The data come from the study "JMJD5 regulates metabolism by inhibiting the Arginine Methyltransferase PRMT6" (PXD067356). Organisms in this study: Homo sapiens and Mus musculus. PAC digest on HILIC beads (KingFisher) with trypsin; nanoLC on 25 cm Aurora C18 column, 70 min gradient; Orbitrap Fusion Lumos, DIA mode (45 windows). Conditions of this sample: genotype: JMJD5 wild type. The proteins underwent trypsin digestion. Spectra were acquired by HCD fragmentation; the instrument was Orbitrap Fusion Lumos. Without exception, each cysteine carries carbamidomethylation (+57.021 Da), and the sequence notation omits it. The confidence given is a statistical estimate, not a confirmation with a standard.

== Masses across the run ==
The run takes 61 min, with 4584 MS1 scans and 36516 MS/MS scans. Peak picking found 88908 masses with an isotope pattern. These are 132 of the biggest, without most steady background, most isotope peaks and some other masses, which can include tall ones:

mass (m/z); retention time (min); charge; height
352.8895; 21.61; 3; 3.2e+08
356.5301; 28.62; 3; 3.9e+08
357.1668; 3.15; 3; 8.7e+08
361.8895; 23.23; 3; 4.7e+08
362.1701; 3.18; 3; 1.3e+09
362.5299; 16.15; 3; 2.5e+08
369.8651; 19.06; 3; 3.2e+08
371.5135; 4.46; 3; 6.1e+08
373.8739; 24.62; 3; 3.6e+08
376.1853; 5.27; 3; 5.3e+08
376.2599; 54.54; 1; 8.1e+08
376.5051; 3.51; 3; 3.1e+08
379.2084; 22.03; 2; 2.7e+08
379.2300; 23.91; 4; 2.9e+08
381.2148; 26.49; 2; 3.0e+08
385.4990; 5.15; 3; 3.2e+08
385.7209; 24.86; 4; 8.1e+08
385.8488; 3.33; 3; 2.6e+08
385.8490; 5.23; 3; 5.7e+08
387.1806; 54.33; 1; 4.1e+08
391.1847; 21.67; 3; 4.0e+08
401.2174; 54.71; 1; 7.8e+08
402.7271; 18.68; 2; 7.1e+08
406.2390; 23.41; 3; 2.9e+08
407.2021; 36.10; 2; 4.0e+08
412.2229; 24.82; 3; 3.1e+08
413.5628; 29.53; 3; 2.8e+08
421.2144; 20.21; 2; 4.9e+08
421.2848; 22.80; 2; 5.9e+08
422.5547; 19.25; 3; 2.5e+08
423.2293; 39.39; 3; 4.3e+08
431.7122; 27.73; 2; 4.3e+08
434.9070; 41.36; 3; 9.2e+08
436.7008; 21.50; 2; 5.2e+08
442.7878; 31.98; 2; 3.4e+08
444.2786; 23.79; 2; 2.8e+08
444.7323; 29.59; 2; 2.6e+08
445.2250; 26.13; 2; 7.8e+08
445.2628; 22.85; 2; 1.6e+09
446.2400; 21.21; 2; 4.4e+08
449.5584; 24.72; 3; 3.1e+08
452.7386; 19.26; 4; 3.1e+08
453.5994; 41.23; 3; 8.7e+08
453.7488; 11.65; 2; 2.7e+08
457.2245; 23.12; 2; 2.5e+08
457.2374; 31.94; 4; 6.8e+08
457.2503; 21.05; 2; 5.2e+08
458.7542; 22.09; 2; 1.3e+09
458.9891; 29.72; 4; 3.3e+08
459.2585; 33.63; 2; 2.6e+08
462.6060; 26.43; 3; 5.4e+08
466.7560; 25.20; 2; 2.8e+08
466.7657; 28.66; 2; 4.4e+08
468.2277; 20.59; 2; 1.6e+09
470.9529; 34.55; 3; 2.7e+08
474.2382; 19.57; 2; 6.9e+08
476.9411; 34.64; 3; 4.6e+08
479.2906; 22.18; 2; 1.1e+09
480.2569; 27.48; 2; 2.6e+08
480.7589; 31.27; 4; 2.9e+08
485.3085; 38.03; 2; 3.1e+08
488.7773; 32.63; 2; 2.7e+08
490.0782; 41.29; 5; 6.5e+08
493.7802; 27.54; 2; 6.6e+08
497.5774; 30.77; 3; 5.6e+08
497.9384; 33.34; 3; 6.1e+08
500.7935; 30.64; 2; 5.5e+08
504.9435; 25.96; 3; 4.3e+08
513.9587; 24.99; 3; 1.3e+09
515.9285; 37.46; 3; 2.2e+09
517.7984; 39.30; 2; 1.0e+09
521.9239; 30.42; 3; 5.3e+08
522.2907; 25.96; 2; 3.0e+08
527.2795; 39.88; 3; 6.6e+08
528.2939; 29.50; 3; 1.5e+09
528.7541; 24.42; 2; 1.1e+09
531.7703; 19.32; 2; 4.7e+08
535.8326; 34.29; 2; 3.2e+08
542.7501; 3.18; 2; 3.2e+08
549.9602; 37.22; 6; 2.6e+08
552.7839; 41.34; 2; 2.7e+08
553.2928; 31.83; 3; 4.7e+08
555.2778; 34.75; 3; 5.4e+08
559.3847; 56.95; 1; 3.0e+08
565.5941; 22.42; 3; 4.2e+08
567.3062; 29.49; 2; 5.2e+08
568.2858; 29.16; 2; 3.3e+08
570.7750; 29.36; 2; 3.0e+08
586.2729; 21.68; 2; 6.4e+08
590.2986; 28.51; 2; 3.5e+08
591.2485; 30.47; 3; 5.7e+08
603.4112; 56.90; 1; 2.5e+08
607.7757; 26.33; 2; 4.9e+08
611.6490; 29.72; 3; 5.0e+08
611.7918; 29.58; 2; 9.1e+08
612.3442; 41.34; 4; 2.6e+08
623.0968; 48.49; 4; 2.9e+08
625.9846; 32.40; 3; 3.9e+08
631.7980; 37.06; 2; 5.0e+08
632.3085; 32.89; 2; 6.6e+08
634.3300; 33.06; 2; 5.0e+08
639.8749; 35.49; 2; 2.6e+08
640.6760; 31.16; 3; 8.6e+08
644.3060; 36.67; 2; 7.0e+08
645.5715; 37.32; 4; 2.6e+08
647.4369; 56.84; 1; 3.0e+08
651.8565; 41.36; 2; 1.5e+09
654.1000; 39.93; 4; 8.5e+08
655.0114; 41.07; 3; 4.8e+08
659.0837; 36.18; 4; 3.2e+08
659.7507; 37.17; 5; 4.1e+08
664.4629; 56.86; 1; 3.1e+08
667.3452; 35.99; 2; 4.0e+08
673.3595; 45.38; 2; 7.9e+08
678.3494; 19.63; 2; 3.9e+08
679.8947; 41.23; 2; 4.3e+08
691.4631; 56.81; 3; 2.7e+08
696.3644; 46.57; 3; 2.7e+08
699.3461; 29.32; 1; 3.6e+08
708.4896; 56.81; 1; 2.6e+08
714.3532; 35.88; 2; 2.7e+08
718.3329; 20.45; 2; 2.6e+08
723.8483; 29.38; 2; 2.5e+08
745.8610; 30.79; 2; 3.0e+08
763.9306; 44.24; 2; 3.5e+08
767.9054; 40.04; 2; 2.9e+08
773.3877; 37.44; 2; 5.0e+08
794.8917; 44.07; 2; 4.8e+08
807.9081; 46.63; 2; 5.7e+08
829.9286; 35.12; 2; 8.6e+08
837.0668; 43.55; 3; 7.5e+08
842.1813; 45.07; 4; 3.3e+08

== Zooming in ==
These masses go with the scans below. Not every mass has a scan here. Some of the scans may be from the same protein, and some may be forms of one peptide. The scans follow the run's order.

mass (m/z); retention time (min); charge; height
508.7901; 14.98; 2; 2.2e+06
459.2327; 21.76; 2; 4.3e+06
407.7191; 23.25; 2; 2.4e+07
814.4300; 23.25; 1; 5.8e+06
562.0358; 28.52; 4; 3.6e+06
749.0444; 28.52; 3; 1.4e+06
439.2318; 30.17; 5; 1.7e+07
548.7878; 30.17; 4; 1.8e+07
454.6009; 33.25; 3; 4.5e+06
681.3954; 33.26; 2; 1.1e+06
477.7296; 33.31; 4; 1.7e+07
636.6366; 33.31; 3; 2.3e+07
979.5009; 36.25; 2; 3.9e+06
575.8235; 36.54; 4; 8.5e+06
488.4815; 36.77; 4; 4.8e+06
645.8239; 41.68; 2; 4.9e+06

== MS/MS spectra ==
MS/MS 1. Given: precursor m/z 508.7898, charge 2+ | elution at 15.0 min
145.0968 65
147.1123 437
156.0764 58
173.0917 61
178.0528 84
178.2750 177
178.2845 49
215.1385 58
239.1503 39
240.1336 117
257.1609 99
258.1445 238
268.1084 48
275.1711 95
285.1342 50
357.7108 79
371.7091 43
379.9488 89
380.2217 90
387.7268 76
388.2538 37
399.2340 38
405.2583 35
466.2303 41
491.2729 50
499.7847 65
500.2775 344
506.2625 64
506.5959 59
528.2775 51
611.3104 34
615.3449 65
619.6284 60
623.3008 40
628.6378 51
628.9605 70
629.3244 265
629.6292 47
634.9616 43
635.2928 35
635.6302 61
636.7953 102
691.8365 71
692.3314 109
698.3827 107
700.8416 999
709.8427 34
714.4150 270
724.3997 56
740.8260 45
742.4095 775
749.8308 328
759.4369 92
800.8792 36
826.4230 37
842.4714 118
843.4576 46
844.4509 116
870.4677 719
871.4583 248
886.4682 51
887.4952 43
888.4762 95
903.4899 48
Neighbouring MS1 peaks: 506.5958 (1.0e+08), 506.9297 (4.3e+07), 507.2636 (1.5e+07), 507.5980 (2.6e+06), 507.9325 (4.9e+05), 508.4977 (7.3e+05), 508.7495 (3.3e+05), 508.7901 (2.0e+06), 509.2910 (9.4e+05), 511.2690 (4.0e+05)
Candidates:
  LERETLQK (99%)
From: Activating signal cointegrator 1 (TRIP4, Q15650)
Annotated peaks: y1 at 147.1123 | y2 at 275.1711 | y3 at 388.2538 | y6^2 at 387.7268 | y7 at 903.4899 | b3 at 399.2340 | b4 at 528.2775 | b5 at 629.3244 | b6 at 742.4095 | b6^2 at 371.7091 | b7 at 870.4677 | y2-H2O at 257.1609 | y2-NH3 at 258.1445 | y7-NH3 at 886.4682 | b5-H2O at 611.3104 | b6-H2O at 724.3997 | a2 at 215.1385 | a6 at 714.4150 | a7 at 842.4714 | precursor-H2O^2 at 499.7847 | precursor-NH3^2 at 500.2775

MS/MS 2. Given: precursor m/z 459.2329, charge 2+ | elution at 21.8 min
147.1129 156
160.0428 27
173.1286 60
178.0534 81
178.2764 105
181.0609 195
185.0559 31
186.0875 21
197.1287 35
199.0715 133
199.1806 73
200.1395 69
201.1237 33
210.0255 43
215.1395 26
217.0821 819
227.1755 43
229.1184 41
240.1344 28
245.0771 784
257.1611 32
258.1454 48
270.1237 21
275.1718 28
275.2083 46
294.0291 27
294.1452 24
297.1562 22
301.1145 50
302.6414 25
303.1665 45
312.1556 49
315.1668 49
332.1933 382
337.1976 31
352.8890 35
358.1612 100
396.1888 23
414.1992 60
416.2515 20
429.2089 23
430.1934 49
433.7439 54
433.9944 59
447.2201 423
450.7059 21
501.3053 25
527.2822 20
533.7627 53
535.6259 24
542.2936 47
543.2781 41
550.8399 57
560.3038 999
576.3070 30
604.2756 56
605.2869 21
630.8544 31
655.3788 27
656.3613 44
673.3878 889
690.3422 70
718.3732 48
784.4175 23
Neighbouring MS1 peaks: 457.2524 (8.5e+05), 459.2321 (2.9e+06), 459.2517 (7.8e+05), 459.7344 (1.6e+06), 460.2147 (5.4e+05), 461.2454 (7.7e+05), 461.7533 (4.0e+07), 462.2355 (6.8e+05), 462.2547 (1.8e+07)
Candidates:
  DEILDGQK (99%)
From: Activating signal cointegrator 1 (TRIP4, Q15650)
Annotated peaks: y1 at 147.1129 | y2 at 275.1718 | y3 at 332.1933 | y4 at 447.2201 | y5 at 560.3038 | y6 at 673.3878 | y6^2 at 337.1976 | b2 at 245.0771 | b3 at 358.1612 | y2-H2O at 257.1611 | y2-NH3 at 258.1454 | y3-NH3 at 315.1668 | y4-H2O at 429.2089 | y4-NH3 at 430.1934 | y5-H2O at 542.2936 | y5-NH3 at 543.2781 | y6-H2O at 655.3788 | y6-NH3 at 656.3613 | y7-H2O at 784.4175 | a2 at 217.0821 | int(GQ) at 186.0875 | int(IL-CO) at 199.1806 | int(LD-CO) at 201.1237 | int(IL) at 227.1755 | int(LD) at 229.1184 | int(DGQ) at 301.1145 | int(LDGQ) at 414.1992

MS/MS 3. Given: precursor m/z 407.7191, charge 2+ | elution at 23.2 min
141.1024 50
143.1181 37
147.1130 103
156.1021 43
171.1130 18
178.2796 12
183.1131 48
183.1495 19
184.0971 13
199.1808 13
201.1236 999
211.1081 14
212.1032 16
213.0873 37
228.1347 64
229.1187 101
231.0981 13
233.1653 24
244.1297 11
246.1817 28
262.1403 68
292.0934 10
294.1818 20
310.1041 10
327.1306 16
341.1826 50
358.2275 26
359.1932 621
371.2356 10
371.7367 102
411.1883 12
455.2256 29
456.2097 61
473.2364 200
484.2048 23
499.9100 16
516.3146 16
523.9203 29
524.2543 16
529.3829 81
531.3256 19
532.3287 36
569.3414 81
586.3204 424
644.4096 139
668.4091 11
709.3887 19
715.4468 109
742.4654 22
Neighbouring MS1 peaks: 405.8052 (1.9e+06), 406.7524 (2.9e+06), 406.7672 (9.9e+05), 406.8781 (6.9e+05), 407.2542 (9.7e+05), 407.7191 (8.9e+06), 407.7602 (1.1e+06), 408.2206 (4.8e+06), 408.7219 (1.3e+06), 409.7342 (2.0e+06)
Candidates:
  DIINPDK (99%)
From: DNA methyltransferase 1-associated protein 1 (DMAP1, Q9NPF5)
Annotated peaks: y1 at 147.1130 | y2 at 262.1403 | y3 at 359.1932 | y4 at 473.2364 | y5 at 586.3204 | b2 at 229.1187 | y2-H2O at 244.1297 | y3-H2O at 341.1826 | y4-H2O at 455.2256 | y4-NH3 at 456.2097 | b2-H2O at 211.1081 | a2 at 201.1236 | int(NP) at 212.1032 | int(PD) at 213.0873 | int(IN) at 228.1347 | int(NPD) at 327.1306

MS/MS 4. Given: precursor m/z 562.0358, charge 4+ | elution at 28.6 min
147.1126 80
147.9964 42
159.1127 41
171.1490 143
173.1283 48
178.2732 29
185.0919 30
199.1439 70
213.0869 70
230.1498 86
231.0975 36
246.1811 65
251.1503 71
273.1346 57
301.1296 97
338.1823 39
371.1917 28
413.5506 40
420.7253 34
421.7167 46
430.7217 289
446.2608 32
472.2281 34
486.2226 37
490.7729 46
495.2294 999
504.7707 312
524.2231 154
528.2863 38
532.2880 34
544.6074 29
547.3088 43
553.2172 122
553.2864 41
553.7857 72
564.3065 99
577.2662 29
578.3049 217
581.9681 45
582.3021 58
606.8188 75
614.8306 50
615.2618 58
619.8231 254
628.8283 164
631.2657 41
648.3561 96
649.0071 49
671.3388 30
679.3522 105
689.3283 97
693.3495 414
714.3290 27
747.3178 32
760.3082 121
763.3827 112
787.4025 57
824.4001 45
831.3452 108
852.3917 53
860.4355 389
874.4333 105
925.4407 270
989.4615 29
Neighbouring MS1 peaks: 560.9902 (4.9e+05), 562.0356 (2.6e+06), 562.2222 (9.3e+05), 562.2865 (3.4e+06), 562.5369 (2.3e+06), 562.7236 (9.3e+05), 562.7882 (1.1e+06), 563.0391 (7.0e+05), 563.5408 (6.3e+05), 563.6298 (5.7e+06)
Candidates:
  GRNRQEVPAFTEPDTTAEVK (99%)
From: Activating signal cointegrator 1 (TRIP4, Q15650)
Annotated peaks: y1 at 147.1126 | y2 at 246.1811 | y4 at 446.2608 | y5 at 547.3088 | y6 at 648.3561 | y7 at 763.3827 | y8 at 860.4355 | y8^2 at 430.7217 | b6^2 at 371.1917 | b7^2 at 420.7253 | b9^2 at 504.7707 | b10^2 at 578.3049 | b11^2 at 628.8283 | b12^2 at 693.3495 | y8-H2O^2 at 421.7167 | b11-H2O^2 at 619.8231 | int(PDTTA) at 486.2226 | int(PDTTAE) at 615.2618

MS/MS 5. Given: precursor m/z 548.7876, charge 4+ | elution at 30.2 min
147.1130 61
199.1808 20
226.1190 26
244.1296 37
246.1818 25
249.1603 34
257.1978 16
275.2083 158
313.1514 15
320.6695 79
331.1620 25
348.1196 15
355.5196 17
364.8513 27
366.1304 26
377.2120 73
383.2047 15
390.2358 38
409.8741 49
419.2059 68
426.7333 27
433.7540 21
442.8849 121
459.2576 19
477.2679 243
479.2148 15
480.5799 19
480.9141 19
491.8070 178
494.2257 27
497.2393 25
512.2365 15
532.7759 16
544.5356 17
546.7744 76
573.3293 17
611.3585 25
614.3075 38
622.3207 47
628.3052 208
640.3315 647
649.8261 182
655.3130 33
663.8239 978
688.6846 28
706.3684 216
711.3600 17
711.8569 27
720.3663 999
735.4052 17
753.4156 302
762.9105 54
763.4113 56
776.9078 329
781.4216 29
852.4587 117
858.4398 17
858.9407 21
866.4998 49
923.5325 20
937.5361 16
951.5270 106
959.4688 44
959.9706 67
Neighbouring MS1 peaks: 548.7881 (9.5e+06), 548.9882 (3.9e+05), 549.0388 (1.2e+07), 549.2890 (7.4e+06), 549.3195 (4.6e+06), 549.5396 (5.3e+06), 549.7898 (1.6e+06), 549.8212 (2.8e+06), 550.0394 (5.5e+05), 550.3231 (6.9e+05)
Candidates:
  RPEGMHREVYALLYSDKK (99%)
From: DNA methyltransferase 1-associated protein 1 (DMAP1, Q9NPF5)
Annotated peaks: y1 at 147.1130 | y2 at 275.2083 | y3 at 390.2358 | y4 at 477.2679 | y5 at 640.3315 | y5^2 at 320.6695 | y6 at 753.4156 | y6^2 at 377.2120 | y7 at 866.4998 | y7^2 at 433.7540 | y8 at 937.5361 | b3 at 383.2047 | b8^2 at 497.2393 | b9^2 at 546.7744 | b9^3 at 364.8513 | b10^2 at 628.3052 | b10^3 at 419.2059 | b11^2 at 663.8239 | b11^3 at 442.8849 | b12^2 at 720.3663 | b12^3 at 480.5799 | b13^2 at 776.9078 | b14^2 at 858.4398 | b16^2 at 959.4688 | y2-H2O at 257.1978 | y4-H2O at 459.2576 | y5-H2O at 622.3207 | y6-H2O at 735.4052 | b11-NH3^2 at 655.3130 | b12-H2O^2 at 711.3600 | b12-NH3^2 at 711.8569 | precursor-NH3^4 at 544.5356 | int(DK) at 244.1296 | int(SDK-H2O) at 313.1514 | int(SDK) at 331.1620 | int(YSD-H2O) at 348.1196 | int(YSD) at 366.1304 | int(LYSD) at 479.2148 | int(YSDK) at 494.2257 | b12^3 iso1 at 480.9141 | b14^2 iso1 at 858.9407 | b16^2 iso1 at 959.9706

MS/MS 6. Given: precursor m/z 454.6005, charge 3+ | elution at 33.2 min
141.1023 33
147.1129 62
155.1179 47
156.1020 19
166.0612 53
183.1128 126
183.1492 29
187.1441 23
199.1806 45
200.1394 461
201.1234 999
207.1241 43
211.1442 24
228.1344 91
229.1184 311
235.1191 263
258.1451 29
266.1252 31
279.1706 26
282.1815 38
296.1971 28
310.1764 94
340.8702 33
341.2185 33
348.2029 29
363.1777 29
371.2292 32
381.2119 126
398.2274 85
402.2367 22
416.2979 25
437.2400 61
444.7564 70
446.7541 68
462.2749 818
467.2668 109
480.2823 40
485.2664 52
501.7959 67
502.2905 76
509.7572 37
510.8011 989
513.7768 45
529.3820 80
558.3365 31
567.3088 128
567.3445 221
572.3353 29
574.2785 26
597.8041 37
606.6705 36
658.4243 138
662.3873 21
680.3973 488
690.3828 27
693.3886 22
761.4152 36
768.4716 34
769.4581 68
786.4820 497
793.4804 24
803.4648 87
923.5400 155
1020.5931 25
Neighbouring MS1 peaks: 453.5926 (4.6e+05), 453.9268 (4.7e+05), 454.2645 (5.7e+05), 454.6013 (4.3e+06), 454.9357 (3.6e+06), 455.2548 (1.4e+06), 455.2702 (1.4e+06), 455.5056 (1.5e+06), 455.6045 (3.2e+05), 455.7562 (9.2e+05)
Candidates:
  DLLPHQELRIK (99%)
From: Activating signal cointegrator 1 (TRIP4, Q15650)
Annotated peaks: y1 at 147.1129 | y3 at 416.2979 | y4 at 529.3820 | y5 at 658.4243 | y6 at 786.4820 | y7 at 923.5400 | y7^2 at 462.2749 | y8 at 1020.5931 | y8^2 at 510.8011 | y8^3 at 340.8702 | y9^2 at 567.3445 | b2 at 229.1184 | y3-NH3^2 at 200.1394 | y6-H2O at 768.4716 | y6-NH3 at 769.4581 | y8-H2O^2 at 501.7959 | y8-NH3^2 at 502.2905 | y9-H2O^2 at 558.3365 | a2 at 201.1234 | int(LP-CO) at 183.1492 | int(PH-CO) at 207.1241 | int(LP) at 211.1442 | int(PH) at 235.1191 | int(HQ) at 266.1252 | int(LPH) at 348.2029 | int(PHQ) at 363.1777

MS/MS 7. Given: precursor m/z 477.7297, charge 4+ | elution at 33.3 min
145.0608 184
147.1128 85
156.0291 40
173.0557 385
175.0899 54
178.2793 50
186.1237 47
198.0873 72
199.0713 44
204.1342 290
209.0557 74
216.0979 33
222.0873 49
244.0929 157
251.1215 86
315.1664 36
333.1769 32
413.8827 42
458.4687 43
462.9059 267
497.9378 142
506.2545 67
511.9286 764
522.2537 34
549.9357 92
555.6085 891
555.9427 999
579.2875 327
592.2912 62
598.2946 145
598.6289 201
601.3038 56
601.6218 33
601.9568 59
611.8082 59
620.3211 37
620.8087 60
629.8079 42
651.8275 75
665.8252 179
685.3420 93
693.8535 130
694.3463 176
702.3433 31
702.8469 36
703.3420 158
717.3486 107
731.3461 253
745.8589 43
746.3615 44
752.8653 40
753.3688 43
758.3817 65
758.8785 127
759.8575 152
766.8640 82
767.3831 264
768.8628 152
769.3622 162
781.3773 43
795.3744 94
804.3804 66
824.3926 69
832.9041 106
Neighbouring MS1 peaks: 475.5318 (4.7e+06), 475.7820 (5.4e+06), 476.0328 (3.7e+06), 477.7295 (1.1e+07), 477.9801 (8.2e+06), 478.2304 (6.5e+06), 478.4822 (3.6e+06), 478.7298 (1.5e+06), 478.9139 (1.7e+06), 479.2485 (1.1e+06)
Candidates:
  DGAMFFHWRRAAEEGK (99%)
From: DNA methyltransferase 1-associated protein 1 (DMAP1, Q9NPF5)
Annotated peaks: y1 at 147.1128 | y2 at 204.1342 | y3 at 333.1769 | y10^2 at 620.3211 | y10^3 at 413.8827 | y11^2 at 693.8535 | y11^3 at 462.9059 | y12^2 at 767.3831 | y12^3 at 511.9286 | y13^2 at 832.9041 | y13^3 at 555.6085 | y14^3 at 579.2875 | y15^3 at 598.2946 | b2 at 173.0557 | b3 at 244.0929 | y2-H2O at 186.1237 | y3-H2O at 315.1664 | y10-NH3^2 at 611.8082 | y11-NH3^2 at 685.3420 | y12-H2O^2 at 758.3817 | y12-NH3^2 at 758.8785 | y13-NH3^2 at 824.3926 | a2 at 145.0608 | a3 at 216.0979 | y13^3 iso1 at 555.9427 | y15^3 iso1 at 598.6289

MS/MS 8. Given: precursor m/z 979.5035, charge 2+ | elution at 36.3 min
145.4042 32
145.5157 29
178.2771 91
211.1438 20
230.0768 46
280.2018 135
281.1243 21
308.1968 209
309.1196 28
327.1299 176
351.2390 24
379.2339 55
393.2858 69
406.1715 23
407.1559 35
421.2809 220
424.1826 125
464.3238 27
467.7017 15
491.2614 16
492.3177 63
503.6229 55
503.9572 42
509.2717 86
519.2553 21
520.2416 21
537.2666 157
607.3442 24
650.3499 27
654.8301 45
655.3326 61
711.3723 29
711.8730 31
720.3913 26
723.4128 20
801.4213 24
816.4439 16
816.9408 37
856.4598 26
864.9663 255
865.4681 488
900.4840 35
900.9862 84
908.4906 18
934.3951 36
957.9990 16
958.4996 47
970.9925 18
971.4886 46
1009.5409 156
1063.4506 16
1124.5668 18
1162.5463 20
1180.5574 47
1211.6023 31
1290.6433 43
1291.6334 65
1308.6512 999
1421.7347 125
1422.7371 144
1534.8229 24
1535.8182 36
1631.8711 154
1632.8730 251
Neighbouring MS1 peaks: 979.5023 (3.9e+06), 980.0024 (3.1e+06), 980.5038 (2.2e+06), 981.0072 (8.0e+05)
Candidates:
  (carb)-DAPPLLPSDTGQGYRTVK (85%)
From: DNA methyltransferase 1-associated protein 1 (DMAP1, Q9NPF5)
Annotated peaks: y6 at 723.4128 | y8 at 908.4906 | y9 at 1009.5409 | y10 at 1124.5668 | y11 at 1211.6023 | y12 at 1308.6512 | y12^2 at 654.8301 | y13 at 1421.7347 | y13^2 at 711.3723 | y14 at 1534.8229 | y15 at 1631.8711 | y15^2 at 816.4439 | y16^2 at 864.9663 | y17^2 at 900.4840 | b2 at 230.0768 | b3 at 327.1299 | b4 at 424.1826 | b5 at 537.2666 | b6 at 650.3499 | y12-H2O at 1290.6433 | y12-NH3 at 1291.6334 | y16-NH3^2 at 856.4598 | b3-H2O at 309.1196 | b4-H2O at 406.1715 | b5-H2O at 519.2553 | a5 at 509.2717 | precursor-NH3^2 at 970.9925 | int(PL) at 211.1438 | int(PPL) at 308.1968 | int(APPL) at 379.2339 | int(PPLL) at 421.2809 | y12^2 iso1 at 655.3326 | y13^2 iso1 at 711.8730 | y16^2 iso1 at 865.4681 | y13 iso1 at 1422.7371 | y14 iso1 at 1535.8182 | y15 iso1 at 1632.8730

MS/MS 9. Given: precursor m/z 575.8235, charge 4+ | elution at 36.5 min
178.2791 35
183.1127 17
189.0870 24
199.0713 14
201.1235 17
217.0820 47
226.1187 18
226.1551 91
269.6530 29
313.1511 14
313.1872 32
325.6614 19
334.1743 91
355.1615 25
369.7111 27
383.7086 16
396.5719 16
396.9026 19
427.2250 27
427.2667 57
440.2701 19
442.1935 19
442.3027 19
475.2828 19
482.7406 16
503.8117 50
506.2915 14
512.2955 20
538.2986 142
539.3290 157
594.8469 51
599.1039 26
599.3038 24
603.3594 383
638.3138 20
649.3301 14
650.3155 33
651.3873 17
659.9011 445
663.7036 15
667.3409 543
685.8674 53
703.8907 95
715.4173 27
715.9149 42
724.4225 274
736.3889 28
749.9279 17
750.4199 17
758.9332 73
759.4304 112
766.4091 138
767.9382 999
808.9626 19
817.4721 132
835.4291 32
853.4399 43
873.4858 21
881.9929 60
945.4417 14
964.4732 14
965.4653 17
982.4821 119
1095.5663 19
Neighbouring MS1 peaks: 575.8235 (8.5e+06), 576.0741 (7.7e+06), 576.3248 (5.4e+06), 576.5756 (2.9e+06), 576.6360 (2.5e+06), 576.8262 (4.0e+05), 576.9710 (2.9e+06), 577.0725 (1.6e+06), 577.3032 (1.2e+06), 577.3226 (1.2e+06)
Candidates:
  KPSPQEVSELQATYRLLRGK (99%)
From: Activating signal cointegrator 1 (TRIP4, Q15650)
Annotated peaks: y8^2 at 503.8117 | y9^2 at 539.3290 | y10^2 at 603.3594 | y11^2 at 659.9011 | y11^3 at 440.2701 | y12^2 at 724.4225 | y13^2 at 767.9382 | y13^3 at 512.2955 | y14^2 at 817.4721 | y15^2 at 881.9929 | b2 at 226.1551 | b3 at 313.1872 | b5 at 538.2986 | b5^2 at 269.6530 | b6 at 667.3409 | b6^2 at 334.1743 | b7 at 766.4091 | b7^2 at 383.7086 | b8 at 853.4399 | b8^2 at 427.2250 | b9 at 982.4821 | b10 at 1095.5663 | y10-NH3^2 at 594.8469 | y11-NH3^2 at 651.3873 | y12-H2O^2 at 715.4173 | y12-NH3^2 at 715.9149 | y13-H2O^2 at 758.9332 | y13-NH3^2 at 759.4304 | y14-NH3^2 at 808.9626 | y15-NH3^2 at 873.4858 | b6-H2O at 649.3301 | b6-NH3 at 650.3155 | b6-NH3^2 at 325.6614 | b8-H2O at 835.4291 | b9-H2O at 964.4732 | b9-NH3 at 965.4653 | b9-H2O^2 at 482.7406 | int(SE-CO) at 189.0870 | int(SE-H2O) at 199.0713 | int(SE) at 217.0820 | int(PQ) at 226.1187 | int(SPQ) at 313.1511 | int(PQE) at 355.1615 | int(SPQE) at 442.1935 | int(PSPQEV) at 638.3138

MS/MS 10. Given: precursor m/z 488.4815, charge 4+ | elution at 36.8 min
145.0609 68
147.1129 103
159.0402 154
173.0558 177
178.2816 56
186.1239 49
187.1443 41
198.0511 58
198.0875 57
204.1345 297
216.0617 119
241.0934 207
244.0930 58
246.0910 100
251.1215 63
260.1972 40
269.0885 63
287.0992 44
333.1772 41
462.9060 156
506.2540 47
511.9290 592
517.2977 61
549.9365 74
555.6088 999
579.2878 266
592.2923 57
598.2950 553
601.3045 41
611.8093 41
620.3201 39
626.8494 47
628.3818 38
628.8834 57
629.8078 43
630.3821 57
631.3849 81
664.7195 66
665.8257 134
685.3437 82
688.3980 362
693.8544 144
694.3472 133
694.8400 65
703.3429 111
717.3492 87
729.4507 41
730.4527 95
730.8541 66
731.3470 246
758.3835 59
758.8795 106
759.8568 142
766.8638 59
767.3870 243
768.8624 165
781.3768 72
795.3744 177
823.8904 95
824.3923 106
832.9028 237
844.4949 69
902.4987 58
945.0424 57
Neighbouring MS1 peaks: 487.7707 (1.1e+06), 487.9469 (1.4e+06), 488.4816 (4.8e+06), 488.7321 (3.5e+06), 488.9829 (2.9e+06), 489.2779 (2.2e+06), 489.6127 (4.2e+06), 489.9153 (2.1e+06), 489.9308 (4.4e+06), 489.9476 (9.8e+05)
Against scan 7, the neutral mass is about 43.01 Da heavier. The peaks in common include that scan's y11^2, y11^3, y12^2, y12^3, y13^2, y13^3, y14^3 and y15^3. Moved by the same mass: that scan's b2 to 216.0617, b3 to 287.0992.
Candidates:
  (carb)-DGAMFFHWRRAAEEGK (80%)
From: DNA methyltransferase 1-associated protein 1 (DMAP1, Q9NPF5), if the peptide is right
Annotated peaks: y1 at 147.1129 | y2 at 204.1345 | y3 at 333.1772 | y10^2 at 620.3201 | y11^2 at 693.8544 | y11^3 at 462.9060 | y12^2 at 767.3870 | y12^3 at 511.9290 | y13^2 at 832.9028 | y13^3 at 555.6088 | y14^3 at 579.2878 | y15^3 at 598.2950 | b1 at 159.0402 | b2 at 216.0617 | b3 at 287.0992 | y2-H2O at 186.1239 | y10-NH3^2 at 611.8093 | y11-NH3^2 at 685.3437 | y12-H2O^2 at 758.3835 | y12-NH3^2 at 758.8795 | y13-NH3^2 at 824.3923 | b2-H2O at 198.0511 | b3-H2O at 269.0885

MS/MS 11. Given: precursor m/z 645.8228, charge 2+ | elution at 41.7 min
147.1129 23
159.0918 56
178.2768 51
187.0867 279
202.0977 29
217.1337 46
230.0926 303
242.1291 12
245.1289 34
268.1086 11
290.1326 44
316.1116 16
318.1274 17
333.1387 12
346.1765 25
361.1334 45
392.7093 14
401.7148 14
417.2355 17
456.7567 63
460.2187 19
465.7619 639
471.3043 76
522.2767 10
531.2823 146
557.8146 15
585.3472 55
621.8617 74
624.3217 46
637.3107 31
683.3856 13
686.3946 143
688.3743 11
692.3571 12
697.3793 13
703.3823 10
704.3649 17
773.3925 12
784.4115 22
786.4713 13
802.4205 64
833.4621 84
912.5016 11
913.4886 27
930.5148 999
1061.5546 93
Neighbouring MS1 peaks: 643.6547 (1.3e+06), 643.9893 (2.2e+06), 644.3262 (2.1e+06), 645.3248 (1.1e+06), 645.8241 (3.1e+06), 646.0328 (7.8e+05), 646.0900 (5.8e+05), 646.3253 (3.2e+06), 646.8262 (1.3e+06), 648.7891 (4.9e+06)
Candidates:
  (carb)-WMPFTNPARK (80%)
From: DNA methyltransferase 1-associated protein 1 (DMAP1, Q9NPF5), if the peptide is right
Annotated peaks: y1 at 147.1129 | y4 at 471.3043 | y5 at 585.3472 | y6 at 686.3946 | y7 at 833.4621 | y7^2 at 417.2355 | y8 at 930.5148 | y8^2 at 465.7619 | y9 at 1061.5546 | y9^2 at 531.2823 | b1 at 230.0926 | b2 at 361.1334 | y8-H2O at 912.5016 | y8-NH3 at 913.4886 | y8-H2O^2 at 456.7567 | y9-H2O^2 at 522.2767 | a1 at 202.0977 | a2 at 333.1387 | precursor-NH3^2 at 637.3107 | int(PF-CO) at 217.1337 | int(PF) at 245.1289 | int(PFT) at 346.1765 | int(PFTN) at 460.2187 | W immonium at 159.0918

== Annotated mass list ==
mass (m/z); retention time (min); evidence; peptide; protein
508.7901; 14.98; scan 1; LERETLQK; TRIP4
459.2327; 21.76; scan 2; DEILDGQK; TRIP4
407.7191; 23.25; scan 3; DIINPDK; DMAP1
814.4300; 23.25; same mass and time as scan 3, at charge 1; DIINPDK; DMAP1
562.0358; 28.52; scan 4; GRNRQEVPAFTEPDTTAEVK; TRIP4
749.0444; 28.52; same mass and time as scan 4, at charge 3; GRNRQEVPAFTEPDTTAEVK; TRIP4
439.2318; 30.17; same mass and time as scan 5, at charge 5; RPEGMHREVYALLYSDKK; DMAP1
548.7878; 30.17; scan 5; RPEGMHREVYALLYSDKK; DMAP1
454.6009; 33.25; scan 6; DLLPHQELRIK; TRIP4
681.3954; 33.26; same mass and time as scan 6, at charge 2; DLLPHQELRIK; TRIP4
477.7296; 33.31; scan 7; DGAMFFHWRRAAEEGK; DMAP1
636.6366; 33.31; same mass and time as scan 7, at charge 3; DGAMFFHWRRAAEEGK; DMAP1
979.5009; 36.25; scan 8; (carb)-DAPPLLPSDTGQGYRTVK; DMAP1
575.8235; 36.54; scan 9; KPSPQEVSELQATYRLLRGK; TRIP4
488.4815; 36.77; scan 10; (carb)-DGAMFFHWRRAAEEGK (uncertain); DMAP1, if the peptide is right
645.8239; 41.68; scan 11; (carb)-WMPFTNPARK (uncertain); DMAP1, if the peptide is right

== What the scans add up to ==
- Scans 1, 2, 4, 6 and 9: 5 peptides of Activating signal cointegrator 1 (TRIP4, Q15650). These scans cover residues 90-97, 109-128, 246-256, 301-308 and 475-494 of its 581 residues.
- Scans 3, 5, 7 and 8: 4 peptides of DNA methyltransferase 1-associated protein 1 (DMAP1, Q9NPF5). These scans cover residues 29-35, 49-84 and 107-122 of its 467 residues. Scans 10 and 11 may belong here too.